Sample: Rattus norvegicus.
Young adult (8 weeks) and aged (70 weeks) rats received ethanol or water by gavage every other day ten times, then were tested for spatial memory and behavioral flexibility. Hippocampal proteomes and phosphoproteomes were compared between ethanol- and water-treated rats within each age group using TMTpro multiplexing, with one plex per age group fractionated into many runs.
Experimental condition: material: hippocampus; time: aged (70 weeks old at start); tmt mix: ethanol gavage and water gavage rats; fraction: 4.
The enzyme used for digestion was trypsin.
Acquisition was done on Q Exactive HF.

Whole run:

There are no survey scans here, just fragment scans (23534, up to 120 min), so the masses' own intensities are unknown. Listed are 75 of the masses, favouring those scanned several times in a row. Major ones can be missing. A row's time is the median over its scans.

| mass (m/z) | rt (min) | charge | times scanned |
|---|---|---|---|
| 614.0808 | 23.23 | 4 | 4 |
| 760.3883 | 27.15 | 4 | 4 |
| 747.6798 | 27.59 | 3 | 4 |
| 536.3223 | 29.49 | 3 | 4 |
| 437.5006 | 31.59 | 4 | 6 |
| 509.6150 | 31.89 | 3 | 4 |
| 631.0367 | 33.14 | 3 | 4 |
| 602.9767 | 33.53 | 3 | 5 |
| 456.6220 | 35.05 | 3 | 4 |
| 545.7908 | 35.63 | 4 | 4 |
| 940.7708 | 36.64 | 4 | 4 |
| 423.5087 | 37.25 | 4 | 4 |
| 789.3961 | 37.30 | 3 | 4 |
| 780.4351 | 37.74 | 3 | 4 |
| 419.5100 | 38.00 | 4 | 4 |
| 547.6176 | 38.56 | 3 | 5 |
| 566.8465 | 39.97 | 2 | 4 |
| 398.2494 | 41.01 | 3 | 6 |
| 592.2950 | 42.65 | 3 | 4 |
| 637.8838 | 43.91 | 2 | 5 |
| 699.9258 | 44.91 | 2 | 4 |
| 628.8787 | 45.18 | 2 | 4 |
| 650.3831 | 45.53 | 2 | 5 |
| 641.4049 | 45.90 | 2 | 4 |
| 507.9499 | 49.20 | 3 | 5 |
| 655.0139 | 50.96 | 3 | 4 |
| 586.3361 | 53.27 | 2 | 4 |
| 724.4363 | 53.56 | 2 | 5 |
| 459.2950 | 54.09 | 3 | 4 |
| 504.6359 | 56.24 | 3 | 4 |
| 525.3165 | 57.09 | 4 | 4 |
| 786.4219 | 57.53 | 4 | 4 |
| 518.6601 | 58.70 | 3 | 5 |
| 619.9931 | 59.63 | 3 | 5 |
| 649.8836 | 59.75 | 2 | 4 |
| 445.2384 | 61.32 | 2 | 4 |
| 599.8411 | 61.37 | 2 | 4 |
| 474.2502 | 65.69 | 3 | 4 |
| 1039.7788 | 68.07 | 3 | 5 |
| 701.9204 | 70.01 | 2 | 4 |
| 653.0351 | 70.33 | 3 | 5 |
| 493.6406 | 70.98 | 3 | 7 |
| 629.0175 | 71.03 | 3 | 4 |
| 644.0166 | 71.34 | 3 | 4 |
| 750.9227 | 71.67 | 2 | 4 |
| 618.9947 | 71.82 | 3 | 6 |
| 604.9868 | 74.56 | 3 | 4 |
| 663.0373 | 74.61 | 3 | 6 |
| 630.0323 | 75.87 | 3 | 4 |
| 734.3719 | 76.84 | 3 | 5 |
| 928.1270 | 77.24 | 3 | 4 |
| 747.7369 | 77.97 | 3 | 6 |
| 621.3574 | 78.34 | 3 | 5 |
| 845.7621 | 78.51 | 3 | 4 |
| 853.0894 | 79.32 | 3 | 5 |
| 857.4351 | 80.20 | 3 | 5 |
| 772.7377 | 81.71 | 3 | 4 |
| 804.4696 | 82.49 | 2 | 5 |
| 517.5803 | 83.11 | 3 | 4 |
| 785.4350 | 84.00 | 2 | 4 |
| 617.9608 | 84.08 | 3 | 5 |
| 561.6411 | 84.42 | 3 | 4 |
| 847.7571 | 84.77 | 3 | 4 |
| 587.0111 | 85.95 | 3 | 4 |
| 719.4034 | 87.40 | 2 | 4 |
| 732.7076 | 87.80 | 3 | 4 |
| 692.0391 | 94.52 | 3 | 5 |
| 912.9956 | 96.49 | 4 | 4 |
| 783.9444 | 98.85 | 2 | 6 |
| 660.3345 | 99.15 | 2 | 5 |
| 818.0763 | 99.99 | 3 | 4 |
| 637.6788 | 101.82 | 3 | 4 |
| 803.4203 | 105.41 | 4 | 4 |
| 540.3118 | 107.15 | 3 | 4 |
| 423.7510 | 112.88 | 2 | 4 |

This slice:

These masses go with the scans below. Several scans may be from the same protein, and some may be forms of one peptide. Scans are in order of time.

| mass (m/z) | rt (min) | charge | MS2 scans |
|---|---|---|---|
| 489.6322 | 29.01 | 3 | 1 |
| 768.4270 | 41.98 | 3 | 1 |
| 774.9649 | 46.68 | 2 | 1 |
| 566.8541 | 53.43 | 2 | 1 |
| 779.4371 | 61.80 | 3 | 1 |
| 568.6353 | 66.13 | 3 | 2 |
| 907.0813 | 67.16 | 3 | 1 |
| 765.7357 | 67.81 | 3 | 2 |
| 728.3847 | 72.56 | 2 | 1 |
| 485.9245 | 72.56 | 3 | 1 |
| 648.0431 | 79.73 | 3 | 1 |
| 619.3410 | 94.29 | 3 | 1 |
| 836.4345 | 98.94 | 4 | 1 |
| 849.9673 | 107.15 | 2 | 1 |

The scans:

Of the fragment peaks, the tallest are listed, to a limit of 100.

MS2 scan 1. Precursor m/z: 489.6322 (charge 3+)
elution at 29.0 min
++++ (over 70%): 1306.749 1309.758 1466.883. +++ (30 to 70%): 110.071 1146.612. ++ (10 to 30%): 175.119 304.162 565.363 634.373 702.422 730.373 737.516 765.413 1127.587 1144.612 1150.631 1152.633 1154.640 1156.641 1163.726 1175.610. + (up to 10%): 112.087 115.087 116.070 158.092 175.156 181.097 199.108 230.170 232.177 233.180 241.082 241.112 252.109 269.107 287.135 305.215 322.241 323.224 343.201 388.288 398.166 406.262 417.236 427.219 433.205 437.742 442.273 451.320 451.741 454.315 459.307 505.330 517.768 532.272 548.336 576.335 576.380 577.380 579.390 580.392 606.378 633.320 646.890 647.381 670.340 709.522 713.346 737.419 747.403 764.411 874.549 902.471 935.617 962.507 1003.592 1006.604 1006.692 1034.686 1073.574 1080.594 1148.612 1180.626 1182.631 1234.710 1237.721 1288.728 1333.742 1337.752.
Ion assignments:
- y1, 175.119
- y2, 304.162
- y3, 433.205
- y4, 532.272
- y5, 633.320
- y6, 730.373
- b1, 737.516
- b3, 935.617
- b4, 1034.686
- b5, 1163.726
- b6^2, 646.890
- y1-17, 158.092
- y2-17, 287.135
- y6-17, 713.346
- b3-18^2, 459.307
- a1, 709.522
- a4, 1006.692
- precursor, 1466.883
- imm(R-17), 112.087
- whole tag, 305.215
Proposed peptides:
  (tmtpro)-K(tmtpro)PTVEER (firm)
From: E3 SUMO-protein ligase RanBP2 (Ranbp2, A0A8I5YC36)

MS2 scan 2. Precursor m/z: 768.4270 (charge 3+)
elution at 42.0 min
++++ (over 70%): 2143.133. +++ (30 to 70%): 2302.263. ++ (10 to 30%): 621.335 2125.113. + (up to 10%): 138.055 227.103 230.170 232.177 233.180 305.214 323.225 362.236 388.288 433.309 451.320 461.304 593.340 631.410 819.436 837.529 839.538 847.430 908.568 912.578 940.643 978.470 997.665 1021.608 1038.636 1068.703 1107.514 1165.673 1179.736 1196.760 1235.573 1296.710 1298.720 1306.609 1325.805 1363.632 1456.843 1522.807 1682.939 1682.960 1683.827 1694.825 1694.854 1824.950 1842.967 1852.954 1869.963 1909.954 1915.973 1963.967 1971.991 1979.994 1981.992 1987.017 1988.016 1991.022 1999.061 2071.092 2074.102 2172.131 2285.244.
Ion assignments:
- y1, 451.320
- y3, 940.643
- y4, 997.665
- y5, 1068.703
- y6, 1196.760
- y7, 1325.805
- y8, 1456.843
- y10, 1682.939
- y11, 1842.967
- b1, 362.236
- b2, 461.304
- b3, 621.335
- b5, 847.430
- b6, 978.470
- b7, 1107.514
- b8, 1235.573
- b9, 1306.609
- b10, 1363.632
- b12, 1852.954
- y6-17, 1179.736
- y11-18, 1824.950
- a2, 433.309
- a3, 593.340
- a5, 819.436
- whole tag, 305.214
Proposed peptides:
  (tmtpro)-GVC(cam)PEMEQAGGK(tmtpro)K(tmtpro) (firm)
From: Metabotropic glutamate receptor 7 (Grm7, P35400)

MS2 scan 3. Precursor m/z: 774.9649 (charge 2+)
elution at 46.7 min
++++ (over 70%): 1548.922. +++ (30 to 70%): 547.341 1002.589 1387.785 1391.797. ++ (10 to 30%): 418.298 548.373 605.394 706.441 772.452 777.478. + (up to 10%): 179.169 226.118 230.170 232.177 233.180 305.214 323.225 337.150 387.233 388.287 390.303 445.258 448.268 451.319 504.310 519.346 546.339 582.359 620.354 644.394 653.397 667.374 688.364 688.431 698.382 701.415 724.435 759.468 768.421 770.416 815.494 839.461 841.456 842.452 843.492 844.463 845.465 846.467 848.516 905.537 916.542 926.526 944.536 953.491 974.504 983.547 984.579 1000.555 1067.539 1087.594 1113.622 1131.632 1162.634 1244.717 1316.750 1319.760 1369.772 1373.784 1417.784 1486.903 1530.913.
Ion assignments:
- y1, 451.319
- y2, 548.373
- y3, 605.394
- y4, 706.441
- y5, 777.478
- y6, 848.516
- y7, 905.537
- y8, 1002.589
- y9, 1131.632
- b1, 418.298
- b2, 547.341
- b3, 644.394
- b4, 701.415
- b5, 772.452
- b6, 843.492
- b7, 944.536
- y4-18, 688.431
- y5-18, 759.468
- y8-18, 984.579
- y9-18, 1113.622
- b7-18, 926.526
- b8-18, 983.547
- a1, 390.303
- a2, 519.346
- a6, 815.494
- a7, 916.542
- precursor, 1548.922
- int. PGA, 226.118
- whole tag, 305.214
Proposed peptides:
  (tmtpro)-LEPGAATGPK(tmtpro) (firm)
From: Phosphatidylinositol transfer protein, membrane-associated 2 (Pitpnm2, A0A8I6AUE0)

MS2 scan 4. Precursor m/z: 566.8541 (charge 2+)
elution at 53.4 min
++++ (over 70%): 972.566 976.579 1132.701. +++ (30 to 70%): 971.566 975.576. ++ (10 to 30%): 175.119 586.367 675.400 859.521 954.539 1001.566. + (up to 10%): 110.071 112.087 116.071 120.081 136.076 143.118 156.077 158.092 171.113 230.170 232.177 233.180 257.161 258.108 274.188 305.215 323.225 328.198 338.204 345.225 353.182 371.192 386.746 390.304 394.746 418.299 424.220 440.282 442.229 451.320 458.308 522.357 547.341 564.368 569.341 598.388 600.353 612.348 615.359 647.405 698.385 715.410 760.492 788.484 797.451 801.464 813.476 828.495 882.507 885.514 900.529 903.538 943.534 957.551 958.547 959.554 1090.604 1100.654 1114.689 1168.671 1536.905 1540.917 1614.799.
Ion assignments:
- y1, 175.119
- y2, 274.188
- y3, 345.225
- y4, 458.308
- y5, 586.367
- y6, 715.410
- b1, 418.299
- b2, 547.341
- b3, 675.400
- b4, 788.484
- b5, 859.521
- y1-17, 158.092
- y2-17, 257.161
- y3-17, 328.198
- y5-17, 569.341
- y6-17, 698.385
- a1, 390.304
- a3, 647.405
- a4, 760.492
- precursor, 1132.701
- imm(R-17), 112.087
- whole tag, 305.215
Proposed peptides:
  (tmtpro)-IEQLAVR (firm)
From: E3 SUMO-protein ligase RanBP2 (Ranbp2, A0A8I5YC36)

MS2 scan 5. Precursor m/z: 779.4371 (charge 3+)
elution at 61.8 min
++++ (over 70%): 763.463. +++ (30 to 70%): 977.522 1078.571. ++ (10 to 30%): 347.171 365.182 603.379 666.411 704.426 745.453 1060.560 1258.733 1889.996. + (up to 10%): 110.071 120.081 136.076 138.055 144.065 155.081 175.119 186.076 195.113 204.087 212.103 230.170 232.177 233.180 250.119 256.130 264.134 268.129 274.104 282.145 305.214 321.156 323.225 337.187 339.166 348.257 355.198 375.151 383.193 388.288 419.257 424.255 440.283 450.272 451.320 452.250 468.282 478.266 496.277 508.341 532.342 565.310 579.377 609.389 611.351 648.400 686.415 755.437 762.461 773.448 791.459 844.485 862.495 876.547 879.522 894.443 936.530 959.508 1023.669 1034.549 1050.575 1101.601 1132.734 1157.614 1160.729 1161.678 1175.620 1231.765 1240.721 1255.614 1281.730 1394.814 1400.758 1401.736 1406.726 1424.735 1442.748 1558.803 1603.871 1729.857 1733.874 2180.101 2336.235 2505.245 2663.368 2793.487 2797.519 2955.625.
Ion assignments:
- y1, 451.320
- y2, 508.341
- y3, 609.389
- y4, 666.411
- y5, 763.463
- y6, 876.547
- y9, 1161.678
- y10, 1258.733
- b1, 419.257
- b2, 532.342
- b3, 603.379
- b4, 704.426
- b5, 791.459
- b6, 862.495
- b7, 977.522
- b8, 1078.571
- b9, 1175.620
- y4-18, 648.400
- y5-18, 745.453
- y10-18, 1240.721
- b4-18, 686.415
- b6-18, 844.485
- b8-18, 1060.560
- b9-18, 1157.614
- b12-18, 1442.748
- a8, 1050.575
- int. PG, 155.081
- int. PP, 195.113
- int. PGT, 256.130
- int. PPS-18, 264.134
- int. SAD, 274.104
- int. PPS, 282.145
- int. TSAD, 375.151
- int. TPPS, 383.193
- int. PPSTI, 496.277
- whole tag, 305.214
Proposed peptides:
  (tmtpro)-NLATSADTPPSTIPGTGK(tmtpro) (firm)
From: Serine/threonine-protein kinase SMG1 (Smg1, A0A8I6GK52)

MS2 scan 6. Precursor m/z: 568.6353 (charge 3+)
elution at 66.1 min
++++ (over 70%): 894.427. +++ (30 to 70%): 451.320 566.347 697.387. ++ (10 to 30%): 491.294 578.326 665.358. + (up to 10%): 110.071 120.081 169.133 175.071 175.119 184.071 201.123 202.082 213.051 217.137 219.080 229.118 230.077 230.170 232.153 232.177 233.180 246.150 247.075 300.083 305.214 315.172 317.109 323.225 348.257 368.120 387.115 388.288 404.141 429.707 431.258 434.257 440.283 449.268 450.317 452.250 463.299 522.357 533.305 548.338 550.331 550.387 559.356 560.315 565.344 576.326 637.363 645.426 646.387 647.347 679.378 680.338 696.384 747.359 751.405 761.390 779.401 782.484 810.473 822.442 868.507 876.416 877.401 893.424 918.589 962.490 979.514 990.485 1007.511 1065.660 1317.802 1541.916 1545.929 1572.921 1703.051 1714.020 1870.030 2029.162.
Ion assignments:
- y1, 451.320
- y2, 566.347
- y3, 697.387
- y4, 810.473
- b1, 491.294
- b2, 578.326
- b3, 665.358
- b4, 779.401
- b5, 894.427
- b6, 1007.511
- y2-18, 548.338
- y3-18, 679.378
- b2-18, 560.315
- b3-18, 647.347
- b4-18, 761.390
- b5-18, 876.416
- b5-17, 877.401
- b6-17, 990.485
- a1, 463.299
- a2, 550.331
- a3, 637.363
- a4, 751.405
- a6, 979.514
- int. SS, 175.071
- int. SN-18, 184.071
- int. DL-28, 201.123
- int. SN, 202.082
- int. MD-28, 219.080
- int. DL, 229.118
- int. ND, 230.077
- int. MD, 247.075
- int. SND, 317.109
- int. SSND, 404.141
- whole tag, 305.214
Proposed peptides:
  (tmtpro)-WSSNDLMDK(tmtpro) (firm)
From: Phosphatidylinositol transfer protein, membrane-associated 2 (Pitpnm2, A0A8I6AUE0)

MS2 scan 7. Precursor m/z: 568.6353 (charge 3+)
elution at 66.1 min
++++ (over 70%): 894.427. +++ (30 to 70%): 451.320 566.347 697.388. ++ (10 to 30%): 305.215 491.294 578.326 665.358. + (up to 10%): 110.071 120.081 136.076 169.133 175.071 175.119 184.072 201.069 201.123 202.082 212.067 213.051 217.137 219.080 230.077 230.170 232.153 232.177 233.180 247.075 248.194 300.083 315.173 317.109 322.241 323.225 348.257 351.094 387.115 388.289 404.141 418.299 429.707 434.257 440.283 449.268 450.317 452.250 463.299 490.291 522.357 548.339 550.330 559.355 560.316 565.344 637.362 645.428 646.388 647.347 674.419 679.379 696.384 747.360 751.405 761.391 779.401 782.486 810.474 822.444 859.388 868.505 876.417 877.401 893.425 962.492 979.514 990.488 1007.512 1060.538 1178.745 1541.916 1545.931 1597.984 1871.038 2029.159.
The same precursor as scan 6 and at about the same time. Recurring here: that scan's b3, b4, b5, b6, y1, y2, y3 and y4.
Ion assignments:
- y1, 451.320
- y2, 566.347
- y3, 697.388
- y4, 810.474
- b1, 491.294
- b2, 578.326
- b3, 665.358
- b4, 779.401
- b5, 894.427
- b6, 1007.512
- y2-18, 548.339
- y3-18, 679.379
- b2-18, 560.316
- b3-18, 647.347
- b4-18, 761.391
- b5-18, 876.417
- b5-17, 877.401
- b6-17, 990.488
- a1, 463.299
- a2, 550.330
- a3, 637.362
- a4, 751.405
- a6, 979.514
- int. SS, 175.071
- int. SN-18, 184.072
- int. SN, 202.082
- int. MD-28, 219.080
- int. ND, 230.077
- int. MD, 247.075
- int. SND, 317.109
- int. SSND, 404.141
- whole tag, 305.215
Proposed peptides:
  (tmtpro)-WSSNDLMDK(tmtpro) (firm)
From: Phosphatidylinositol transfer protein, membrane-associated 2 (Pitpnm2, A0A8I6AUE0)

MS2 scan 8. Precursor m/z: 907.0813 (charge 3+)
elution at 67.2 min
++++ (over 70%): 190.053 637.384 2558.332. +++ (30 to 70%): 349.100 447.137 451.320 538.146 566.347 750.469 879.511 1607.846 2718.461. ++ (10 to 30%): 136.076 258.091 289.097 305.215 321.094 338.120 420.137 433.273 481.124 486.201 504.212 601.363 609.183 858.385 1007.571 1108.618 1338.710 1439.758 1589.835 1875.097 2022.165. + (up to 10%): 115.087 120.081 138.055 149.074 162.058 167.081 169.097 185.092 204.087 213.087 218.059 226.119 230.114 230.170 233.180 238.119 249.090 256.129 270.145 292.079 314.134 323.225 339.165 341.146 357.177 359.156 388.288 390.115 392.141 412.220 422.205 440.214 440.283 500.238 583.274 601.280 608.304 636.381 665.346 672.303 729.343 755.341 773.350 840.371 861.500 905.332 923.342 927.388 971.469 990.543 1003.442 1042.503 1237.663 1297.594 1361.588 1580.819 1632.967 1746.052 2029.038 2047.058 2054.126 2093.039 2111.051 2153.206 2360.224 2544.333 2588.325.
Ion assignments:
- y1, 451.320
- y2, 566.347
- y3, 637.384
- y4, 750.469
- y5, 879.511
- y6, 1007.571
- y7, 1108.618
- y8, 1237.663
- y9, 1338.710
- y10, 1439.758
- y12, 1607.846
- y17, 2111.051
- b1, 190.053
- b2, 321.094
- b3, 481.124
- b4, 538.146
- b5, 609.183
- y5-18, 861.500
- y6-17, 990.543
- y12-18, 1589.835
- y17-64, 2047.058
- y17-18, 2093.039
- a1, 162.058
- int. PS-18, 167.081
- int. AP, 169.097
- int. PS, 185.092
- int. C(cam)G, 218.059
- int. GAP, 226.119
- int. TQ, 230.114
- int. APS-18, 238.119
- int. TM(ox), 249.090
- int. APS, 256.129
- int. PAT, 270.145
- int. C(cam)GA, 289.097
- int. MC(cam), 292.079
- int. ETQ-18, 341.146
- int. MC(cam)G, 349.100
- int. PSAT, 357.177
- int. ETQ, 359.156
- int. MC(cam)GA, 420.137
- int. PATTE, 500.238
- int. PSATM(ox), 504.212
- int. PATTET, 601.280
- whole tag, 305.215
Proposed peptides:
  (ac)-M(ox)MC(cam)GAPSATM(ox)PATTETQEIADK(tmtpro) (good)
From: Cystatin-B (Cstb, P01041)

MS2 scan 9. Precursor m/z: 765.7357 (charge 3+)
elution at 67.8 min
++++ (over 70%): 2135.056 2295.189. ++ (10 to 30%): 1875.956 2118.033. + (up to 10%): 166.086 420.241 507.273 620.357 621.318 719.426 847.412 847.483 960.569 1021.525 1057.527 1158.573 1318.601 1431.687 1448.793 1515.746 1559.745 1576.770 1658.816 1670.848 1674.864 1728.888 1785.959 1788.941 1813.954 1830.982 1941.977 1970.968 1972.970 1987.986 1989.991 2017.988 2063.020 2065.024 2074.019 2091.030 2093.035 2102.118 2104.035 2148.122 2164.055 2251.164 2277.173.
Ion assignments:
- y1, 166.086
- y5, 621.318
- y7, 847.412
- y13, 1576.770
- y16, 1875.956
- b1, 420.241
- b2, 507.273
- b3, 620.357
- b4, 719.426
- b5, 847.483
- b6, 960.569
- b10, 1448.793
- b13, 1830.982
- y9-17, 1057.527
- y10-17, 1158.573
- y11-17, 1318.601
- y12-17, 1431.687
- y13-17, 1559.745
- y14-17, 1658.816
- b13-17, 1813.954
- b15-17^2, 1021.525
- precursor, 2295.189
Proposed peptides:
  (tmtpro)-DSIVQLC(cam)TARPERPMAF (firm)
From: cAMP-dependent protein kinase type I-alpha regulatory subunit (Prkar1a, P09456)

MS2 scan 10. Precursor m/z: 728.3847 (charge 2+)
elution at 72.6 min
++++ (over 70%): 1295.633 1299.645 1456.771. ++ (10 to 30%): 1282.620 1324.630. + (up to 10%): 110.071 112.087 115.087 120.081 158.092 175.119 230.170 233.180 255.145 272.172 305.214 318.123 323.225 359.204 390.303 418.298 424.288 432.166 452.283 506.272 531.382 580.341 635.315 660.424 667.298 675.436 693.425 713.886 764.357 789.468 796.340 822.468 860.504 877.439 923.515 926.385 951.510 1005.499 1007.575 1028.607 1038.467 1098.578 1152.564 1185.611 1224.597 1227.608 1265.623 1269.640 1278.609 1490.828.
Ion assignments:
- y1, 175.119
- y5, 667.298
- y6, 796.340
- y8, 1038.467
- b1, 418.298
- b2, 531.382
- b3, 660.424
- b4, 789.468
- b5, 860.504
- b6, 1007.575
- y1-17, 158.092
- y2-17, 318.123
- y3-17, 432.166
- a1, 390.303
- imm(R-17), 112.087
- imm(F), 120.081
- whole tag, 305.214
Proposed peptides:
  (tmtpro)-LLEEAFNC(cam)R (good)
From: Thimet oligopeptidase (Thop1, P24155)

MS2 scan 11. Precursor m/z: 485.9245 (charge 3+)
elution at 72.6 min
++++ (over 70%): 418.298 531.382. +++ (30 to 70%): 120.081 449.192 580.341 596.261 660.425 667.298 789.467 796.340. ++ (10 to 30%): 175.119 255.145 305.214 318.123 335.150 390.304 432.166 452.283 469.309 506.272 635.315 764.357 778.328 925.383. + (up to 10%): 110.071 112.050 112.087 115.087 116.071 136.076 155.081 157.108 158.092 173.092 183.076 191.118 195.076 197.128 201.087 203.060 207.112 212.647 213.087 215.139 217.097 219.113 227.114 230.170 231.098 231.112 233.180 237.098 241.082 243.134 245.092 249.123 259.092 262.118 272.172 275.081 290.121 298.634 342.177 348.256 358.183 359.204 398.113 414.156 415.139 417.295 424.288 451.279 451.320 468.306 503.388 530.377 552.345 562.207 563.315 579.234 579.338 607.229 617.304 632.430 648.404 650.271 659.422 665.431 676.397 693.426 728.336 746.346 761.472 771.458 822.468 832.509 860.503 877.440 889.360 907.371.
Same neutral mass as scan 10, in a different charge state and at about the same time. Shared peaks include that scan's b1, b2, b3, b4, b5, y1, y5 and y6.
Ion assignments:
- y1, 175.119
- y2, 335.150
- y3, 449.192
- y4, 596.261
- y4^2, 298.634
- y5, 667.298
- y6, 796.340
- y7, 925.383
- b1, 418.298
- b2, 531.382
- b3, 660.425
- b4, 789.467
- b5, 860.503
- y1-18, 157.108
- y1-17, 158.092
- y2-17, 318.123
- y3-17, 432.166
- y4-17, 579.234
- y4-17^2, 290.121
- y5-17, 650.271
- y6-18, 778.328
- y7-18, 907.371
- b4-18, 771.458
- a1, 390.304
- a2, 503.388
- a3, 632.430
- a4, 761.472
- a5, 832.509
- int. EA-28, 173.092
- int. EA-18, 183.076
- int. AF-28, 191.118
- int. EA, 201.087
- int. LE-28, 215.139
- int. AF, 219.113
- int. EE-28, 231.098
- int. EE-18, 241.082
- int. LE, 243.134
- int. EE, 259.092
- int. FN, 262.118
- int. NC(cam), 275.081
- imm(R-17), 112.087
- imm(F), 120.081
- whole tag, 305.214
Proposed peptides:
  (tmtpro)-LLEEAFNC(cam)R (firm)
From: Thimet oligopeptidase (Thop1, P24155)

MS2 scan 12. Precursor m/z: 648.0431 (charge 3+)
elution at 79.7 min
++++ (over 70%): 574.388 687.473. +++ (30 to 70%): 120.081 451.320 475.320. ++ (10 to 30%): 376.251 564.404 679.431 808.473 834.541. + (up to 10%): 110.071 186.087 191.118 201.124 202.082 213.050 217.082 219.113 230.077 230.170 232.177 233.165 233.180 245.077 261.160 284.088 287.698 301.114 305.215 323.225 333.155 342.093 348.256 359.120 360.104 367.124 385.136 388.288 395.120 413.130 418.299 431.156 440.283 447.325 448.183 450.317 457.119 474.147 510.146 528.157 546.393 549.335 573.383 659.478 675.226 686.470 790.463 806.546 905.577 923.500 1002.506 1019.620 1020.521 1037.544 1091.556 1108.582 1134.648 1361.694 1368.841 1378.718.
Ion assignments:
- y1, 451.320
- y2, 564.404
- y3, 679.431
- y4, 808.473
- y5, 923.500
- y6, 1037.544
- y7, 1108.582
- b1, 376.251
- b2, 475.320
- b3, 574.388
- b4, 687.473
- b5, 834.541
- b6, 905.577
- b7, 1019.620
- b8, 1134.648
- b10, 1378.718
- y4-18, 790.463
- y6-17, 1020.521
- y7-17, 1091.556
- b10-17, 1361.694
- a1, 348.256
- a2, 447.325
- a3, 546.393
- a4, 659.478
- a5, 806.546
- int. AN, 186.087
- int. FA-28, 191.118
- int. ND-28, 202.082
- int. DE-28, 217.082
- int. FA, 219.113
- int. ND, 230.077
- int. IF-28, 233.165
- int. DE, 245.077
- int. IF, 261.160
- int. AND, 301.114
- int. FAN, 333.155
- int. DED-18, 342.093
- int. NDE, 359.120
- int. DED, 360.104
- int. FAND, 448.183
- int. NDED, 474.147
- imm(F), 120.081
- whole tag, 305.215
Proposed peptides:
  (tmtpro)-AVVIFANDEDIK(tmtpro) (firm)
From: Metabotropic glutamate receptor 7 (Grm7, P35400)

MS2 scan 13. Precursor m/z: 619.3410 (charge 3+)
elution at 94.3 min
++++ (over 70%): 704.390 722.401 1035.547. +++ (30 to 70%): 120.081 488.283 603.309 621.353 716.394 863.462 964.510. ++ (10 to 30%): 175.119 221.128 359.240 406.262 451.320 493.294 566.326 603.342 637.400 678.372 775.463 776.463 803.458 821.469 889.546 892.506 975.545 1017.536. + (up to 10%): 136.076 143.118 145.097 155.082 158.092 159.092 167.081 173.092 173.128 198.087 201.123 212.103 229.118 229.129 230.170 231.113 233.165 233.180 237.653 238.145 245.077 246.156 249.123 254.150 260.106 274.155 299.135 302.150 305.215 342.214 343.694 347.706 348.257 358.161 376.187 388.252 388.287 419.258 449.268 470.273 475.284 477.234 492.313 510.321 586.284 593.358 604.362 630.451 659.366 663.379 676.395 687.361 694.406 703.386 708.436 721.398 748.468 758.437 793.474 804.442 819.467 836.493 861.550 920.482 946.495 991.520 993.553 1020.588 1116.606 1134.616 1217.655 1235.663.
Ion assignments:
- y1, 175.119
- y2, 246.156
- y3, 359.240
- y4, 488.283
- y5, 603.309
- y6, 716.394
- y7, 863.462
- y8, 964.510
- y9, 1035.547
- y10, 1134.616
- y11, 1235.663
- b1, 406.262
- b2, 493.294
- b3, 621.353
- b4, 722.401
- b5, 821.469
- b6, 892.506
- b7, 993.553
- y1-17, 158.092
- y2-17, 229.129
- y3-17, 342.214
- y4-18, 470.273
- y5-17, 586.284
- y8-18, 946.495
- y9-18, 1017.536
- y10-18, 1116.606
- y11-18, 1217.655
- b2-18, 475.284
- b3-18, 603.342
- b4-18, 704.390
- b5-18, 803.458
- b5-17, 804.442
- b7-18, 975.545
- a3, 593.358
- a4, 694.406
- a5, 793.474
- int. AT-28, 145.097
- int. AT-18, 155.082
- int. AT, 173.092
- int. TV-28, 173.128
- int. TV, 201.123
- int. TF-28, 221.128
- int. LD, 229.118
- int. TF-18, 231.113
- int. DE, 245.077
- int. TF, 249.123
- int. LDE, 358.161
- int. FLD, 376.187
- int. TFLD, 477.234
- imm(F), 120.081
- whole tag, 305.215
Proposed peptides:
  (tmtpro)-TSQTVATFLDELAR (firm)
From: Thimet oligopeptidase (Thop1, P24155)

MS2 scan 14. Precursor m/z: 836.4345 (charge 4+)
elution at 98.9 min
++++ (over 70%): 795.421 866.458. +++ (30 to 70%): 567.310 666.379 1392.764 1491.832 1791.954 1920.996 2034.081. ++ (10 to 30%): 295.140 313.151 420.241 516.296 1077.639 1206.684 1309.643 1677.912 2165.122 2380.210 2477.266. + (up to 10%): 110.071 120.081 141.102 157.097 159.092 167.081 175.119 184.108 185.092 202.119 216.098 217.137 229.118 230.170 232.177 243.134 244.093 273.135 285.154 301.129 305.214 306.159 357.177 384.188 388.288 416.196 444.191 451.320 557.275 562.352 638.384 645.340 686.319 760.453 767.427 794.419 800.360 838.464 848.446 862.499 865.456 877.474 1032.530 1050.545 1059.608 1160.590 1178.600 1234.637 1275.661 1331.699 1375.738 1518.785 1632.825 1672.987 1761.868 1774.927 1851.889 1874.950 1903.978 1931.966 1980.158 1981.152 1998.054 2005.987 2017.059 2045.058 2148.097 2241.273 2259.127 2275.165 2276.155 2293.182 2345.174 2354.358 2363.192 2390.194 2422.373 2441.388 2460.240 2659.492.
Ion assignments:
- y1, 175.119
- y2, 306.159
- y4, 516.296
- y5, 645.340
- y6, 1077.639
- y7, 1206.684
- y8, 1392.764
- y9, 1491.832
- y10, 1677.912
- y11, 1791.954
- y12, 1920.996
- y13, 2034.081
- y14, 2165.122
- y15, 2293.182
- y16, 2380.210
- y17, 2477.266
- b1, 420.241
- b2, 567.310
- b3, 666.379
- b4, 795.421
- b5, 866.458
- b7, 1050.545
- b8, 1178.600
- b9, 1309.643
- b13, 1851.889
- y8-17, 1375.738
- y11-17, 1774.927
- y12-17, 1903.978
- y13-17, 2017.059
- y14-17, 2148.097
- y15-18, 2275.165
- y15-17, 2276.155
- y16-17, 2363.192
- y17-17, 2460.240
- b5-18, 848.446
- b7-18, 1032.530
- b8-18, 1160.590
- a3, 638.384
- a4, 767.427
- a5, 838.464
- int. PS-28, 157.097
- int. PS-18, 167.081
- int. PS, 185.092
- int. SQ, 216.098
- int. VE, 229.118
- int. LE, 243.134
- int. EN, 244.093
- int. NW-28, 273.135
- int. PSQ-18, 295.140
- int. NW, 301.129
- int. PSQ, 313.151
- int. LEN, 357.177
- int. APSQ, 384.188
- int. PSQM, 444.191
- int. PSQML, 557.275
- int. EK(tmtpro), 562.352
- int. PSQMLE, 686.319
- int. WEK(tmtpro)E, 877.474
- imm(F), 120.081
- imm(W), 159.092
- whole tag, 305.214
Proposed peptides:
  (tmtpro)-DFVEAPSQMLENWVWEK(tmtpro)EPLMR (firm)
From: Thimet oligopeptidase (Thop1, P24155)

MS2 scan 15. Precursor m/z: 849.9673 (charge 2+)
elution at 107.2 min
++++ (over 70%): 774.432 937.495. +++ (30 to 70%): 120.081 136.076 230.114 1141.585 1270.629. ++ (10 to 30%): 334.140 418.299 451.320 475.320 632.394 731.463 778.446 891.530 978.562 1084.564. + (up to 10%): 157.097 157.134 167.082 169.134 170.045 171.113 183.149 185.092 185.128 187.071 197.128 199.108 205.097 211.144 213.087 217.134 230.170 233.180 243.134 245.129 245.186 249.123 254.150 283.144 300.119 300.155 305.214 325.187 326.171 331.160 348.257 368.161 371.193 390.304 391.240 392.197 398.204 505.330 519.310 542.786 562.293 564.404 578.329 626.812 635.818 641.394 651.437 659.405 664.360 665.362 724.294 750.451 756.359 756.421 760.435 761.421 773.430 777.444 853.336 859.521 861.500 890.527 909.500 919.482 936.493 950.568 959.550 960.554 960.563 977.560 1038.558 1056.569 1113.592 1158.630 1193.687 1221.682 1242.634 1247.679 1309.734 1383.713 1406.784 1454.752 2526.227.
Ion assignments:
- y2, 245.186
- b1, 418.299
- b2, 475.320
- b4, 659.405
- b5, 774.432
- b6, 937.495
- b7, 1084.564
- b8, 1141.585
- b9, 1270.629
- b10, 1383.713
- b11, 1454.752
- b4-18, 641.394
- b5-18, 756.421
- b6-18, 919.482
- a1, 390.304
- a6, 909.500
- a7, 1056.569
- a8, 1113.592
- a9, 1242.634
- int. PS-28, 157.097
- int. IA-28, 157.134
- int. PS-18, 167.082
- int. PS, 185.092
- int. IA, 185.128
- int. GE, 187.071
- int. FG, 205.097
- int. EI, 243.134
- int. PSD, 300.119
- int. GEI, 300.155
- int. FGE, 334.140
- int. YFG, 368.161
- int. GEIA, 371.193
- imm(F), 120.081
- imm(Y), 136.076
- whole tag, 305.214
Proposed peptides:
  (tmtpro)-LGPSDYFGEIALL (firm)
From: cAMP-dependent protein kinase type I-alpha regulatory subunit (Prkar1a, P09456) (or a close relative)

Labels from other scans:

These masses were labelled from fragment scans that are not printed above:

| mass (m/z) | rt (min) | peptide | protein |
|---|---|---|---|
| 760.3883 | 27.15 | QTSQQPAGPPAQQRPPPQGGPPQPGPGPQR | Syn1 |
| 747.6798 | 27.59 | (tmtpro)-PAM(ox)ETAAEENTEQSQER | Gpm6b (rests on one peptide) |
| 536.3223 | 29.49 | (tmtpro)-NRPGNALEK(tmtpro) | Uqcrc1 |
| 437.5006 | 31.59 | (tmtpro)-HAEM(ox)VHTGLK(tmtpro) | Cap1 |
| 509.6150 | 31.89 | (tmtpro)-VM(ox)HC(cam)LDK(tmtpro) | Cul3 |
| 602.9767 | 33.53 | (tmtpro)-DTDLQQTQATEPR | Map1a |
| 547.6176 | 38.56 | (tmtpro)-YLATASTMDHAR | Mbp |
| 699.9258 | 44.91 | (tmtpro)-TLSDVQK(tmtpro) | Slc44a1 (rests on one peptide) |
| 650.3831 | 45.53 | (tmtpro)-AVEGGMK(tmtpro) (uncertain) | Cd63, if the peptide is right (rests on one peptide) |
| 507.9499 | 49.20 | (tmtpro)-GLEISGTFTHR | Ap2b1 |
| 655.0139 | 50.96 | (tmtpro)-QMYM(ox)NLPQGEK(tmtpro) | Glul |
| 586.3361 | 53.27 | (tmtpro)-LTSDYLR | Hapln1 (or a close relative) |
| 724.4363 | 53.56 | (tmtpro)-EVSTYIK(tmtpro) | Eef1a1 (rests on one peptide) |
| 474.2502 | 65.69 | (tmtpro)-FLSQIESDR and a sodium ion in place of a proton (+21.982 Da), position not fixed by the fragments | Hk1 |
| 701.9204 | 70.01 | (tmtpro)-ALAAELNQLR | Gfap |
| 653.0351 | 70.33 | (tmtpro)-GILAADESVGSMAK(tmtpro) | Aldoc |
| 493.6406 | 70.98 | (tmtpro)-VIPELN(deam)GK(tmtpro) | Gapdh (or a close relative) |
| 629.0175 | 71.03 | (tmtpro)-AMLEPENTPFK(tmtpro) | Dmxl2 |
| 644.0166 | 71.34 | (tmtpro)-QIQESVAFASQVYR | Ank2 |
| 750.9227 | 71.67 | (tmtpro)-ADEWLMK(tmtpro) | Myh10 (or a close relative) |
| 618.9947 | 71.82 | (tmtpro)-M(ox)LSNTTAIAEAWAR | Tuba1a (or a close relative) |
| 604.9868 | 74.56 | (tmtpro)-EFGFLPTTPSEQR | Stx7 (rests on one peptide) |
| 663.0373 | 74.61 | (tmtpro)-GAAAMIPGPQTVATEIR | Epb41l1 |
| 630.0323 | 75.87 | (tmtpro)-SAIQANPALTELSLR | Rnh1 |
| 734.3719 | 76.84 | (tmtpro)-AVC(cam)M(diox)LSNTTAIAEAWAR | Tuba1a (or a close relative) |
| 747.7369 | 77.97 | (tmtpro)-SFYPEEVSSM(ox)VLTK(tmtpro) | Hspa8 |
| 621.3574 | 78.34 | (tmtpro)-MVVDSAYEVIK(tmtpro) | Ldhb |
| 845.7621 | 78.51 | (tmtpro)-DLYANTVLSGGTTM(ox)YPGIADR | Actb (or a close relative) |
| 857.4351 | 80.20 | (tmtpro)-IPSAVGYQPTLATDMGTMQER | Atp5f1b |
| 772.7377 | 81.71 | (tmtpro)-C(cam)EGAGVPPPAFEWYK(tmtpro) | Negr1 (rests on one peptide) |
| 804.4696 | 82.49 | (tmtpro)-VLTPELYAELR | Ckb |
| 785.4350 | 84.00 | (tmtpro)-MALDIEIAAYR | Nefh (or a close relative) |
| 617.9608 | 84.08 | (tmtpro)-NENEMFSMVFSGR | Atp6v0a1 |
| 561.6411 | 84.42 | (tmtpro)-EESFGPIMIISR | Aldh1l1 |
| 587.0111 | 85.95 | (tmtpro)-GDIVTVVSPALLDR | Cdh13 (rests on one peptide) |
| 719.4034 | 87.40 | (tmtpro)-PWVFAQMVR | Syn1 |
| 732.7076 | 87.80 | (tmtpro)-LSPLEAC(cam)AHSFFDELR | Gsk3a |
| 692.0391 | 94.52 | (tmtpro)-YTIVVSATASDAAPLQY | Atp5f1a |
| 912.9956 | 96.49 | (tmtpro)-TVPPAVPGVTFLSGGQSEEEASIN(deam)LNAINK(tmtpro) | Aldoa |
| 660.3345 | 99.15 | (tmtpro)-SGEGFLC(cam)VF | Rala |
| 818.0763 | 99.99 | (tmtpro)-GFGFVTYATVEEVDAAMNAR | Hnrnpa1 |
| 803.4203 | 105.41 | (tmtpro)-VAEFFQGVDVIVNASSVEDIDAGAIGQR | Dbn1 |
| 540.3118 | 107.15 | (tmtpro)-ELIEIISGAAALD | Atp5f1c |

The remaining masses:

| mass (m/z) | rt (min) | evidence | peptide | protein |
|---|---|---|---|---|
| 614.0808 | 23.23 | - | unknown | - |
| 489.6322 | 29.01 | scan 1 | (tmtpro)-K(tmtpro)PTVEER | Ranbp2 |
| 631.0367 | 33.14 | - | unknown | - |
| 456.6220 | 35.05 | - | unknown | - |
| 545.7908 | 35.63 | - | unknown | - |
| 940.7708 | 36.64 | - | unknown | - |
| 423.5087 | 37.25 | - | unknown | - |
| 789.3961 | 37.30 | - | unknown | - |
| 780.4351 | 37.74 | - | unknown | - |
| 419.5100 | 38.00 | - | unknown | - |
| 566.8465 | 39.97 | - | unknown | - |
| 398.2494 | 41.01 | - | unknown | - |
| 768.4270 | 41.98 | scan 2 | (tmtpro)-GVC(cam)PEMEQAGGK(tmtpro)K(tmtpro) | Grm7 |
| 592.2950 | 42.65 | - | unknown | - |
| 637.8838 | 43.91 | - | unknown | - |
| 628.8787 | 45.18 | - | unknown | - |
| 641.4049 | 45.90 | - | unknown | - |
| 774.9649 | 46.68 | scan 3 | (tmtpro)-LEPGAATGPK(tmtpro) | Pitpnm2 |
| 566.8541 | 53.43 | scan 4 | (tmtpro)-IEQLAVR | Ranbp2 |
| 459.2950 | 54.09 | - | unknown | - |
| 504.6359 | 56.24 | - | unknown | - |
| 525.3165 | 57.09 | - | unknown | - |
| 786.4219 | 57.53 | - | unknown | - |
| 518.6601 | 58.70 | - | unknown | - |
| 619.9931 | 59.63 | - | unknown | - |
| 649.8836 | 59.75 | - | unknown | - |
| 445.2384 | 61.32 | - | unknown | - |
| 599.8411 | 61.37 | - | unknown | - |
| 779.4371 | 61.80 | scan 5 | (tmtpro)-NLATSADTPPSTIPGTGK(tmtpro) | Smg1 |
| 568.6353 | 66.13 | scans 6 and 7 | (tmtpro)-WSSNDLMDK(tmtpro) | Pitpnm2 |
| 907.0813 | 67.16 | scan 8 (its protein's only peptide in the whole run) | (ac)-M(ox)MC(cam)GAPSATM(ox)PATTETQEIADK(tmtpro) | Cstb (rests on one peptide) |
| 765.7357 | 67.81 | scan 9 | (tmtpro)-DSIVQLC(cam)TARPERPMAF | Prkar1a |
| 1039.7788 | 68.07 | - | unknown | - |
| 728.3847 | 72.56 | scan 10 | (tmtpro)-LLEEAFNC(cam)R | Thop1 |
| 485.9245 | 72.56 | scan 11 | (tmtpro)-LLEEAFNC(cam)R | Thop1 |
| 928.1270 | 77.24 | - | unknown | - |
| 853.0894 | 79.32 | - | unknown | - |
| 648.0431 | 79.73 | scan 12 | (tmtpro)-AVVIFANDEDIK(tmtpro) | Grm7 |
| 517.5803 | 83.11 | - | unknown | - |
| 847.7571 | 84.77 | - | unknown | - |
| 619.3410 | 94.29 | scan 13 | (tmtpro)-TSQTVATFLDELAR | Thop1 |
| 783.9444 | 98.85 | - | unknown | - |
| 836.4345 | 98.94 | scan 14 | (tmtpro)-DFVEAPSQMLENWVWEK(tmtpro)EPLMR | Thop1 |
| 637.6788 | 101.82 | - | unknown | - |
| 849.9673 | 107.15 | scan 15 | (tmtpro)-LGPSDYFGEIALL | Prkar1a (or a close relative) |
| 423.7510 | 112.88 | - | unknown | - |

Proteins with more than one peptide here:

- Scans 1 and 4: 2 peptides of E3 SUMO-protein ligase RanBP2 (Ranbp2, A0A8I5YC36). These scans cover residues 2613-2619 and 2907-2913 of its 3114 residues.
- Scans 2 and 12: 2 peptides of Metabotropic glutamate receptor 7 (Grm7, P35400). These scans cover residues 282-293 and 435-447 of its 915 residues.
- Scans 3, 6 and 7: 2 peptides of Phosphatidylinositol transfer protein, membrane-associated 2 (Pitpnm2, A0A8I6AUE0). These scans cover residues 363-371 and 1376-1385 of its 1385 residues.
- Scans 9 and 15: 2 peptides of cAMP-dependent protein kinase type I-alpha regulatory subunit (Prkar1a, P09456). These scans cover residues 33-49 and 318-330 of its 381 residues. 1 of the peptides could also come from a close relative.
- Scans 10, 11, 13 and 14: 3 peptides of Thimet oligopeptidase (Thop1, P24155). These scans cover residues 239-247, 287-300 and 499-520 of its 687 residues.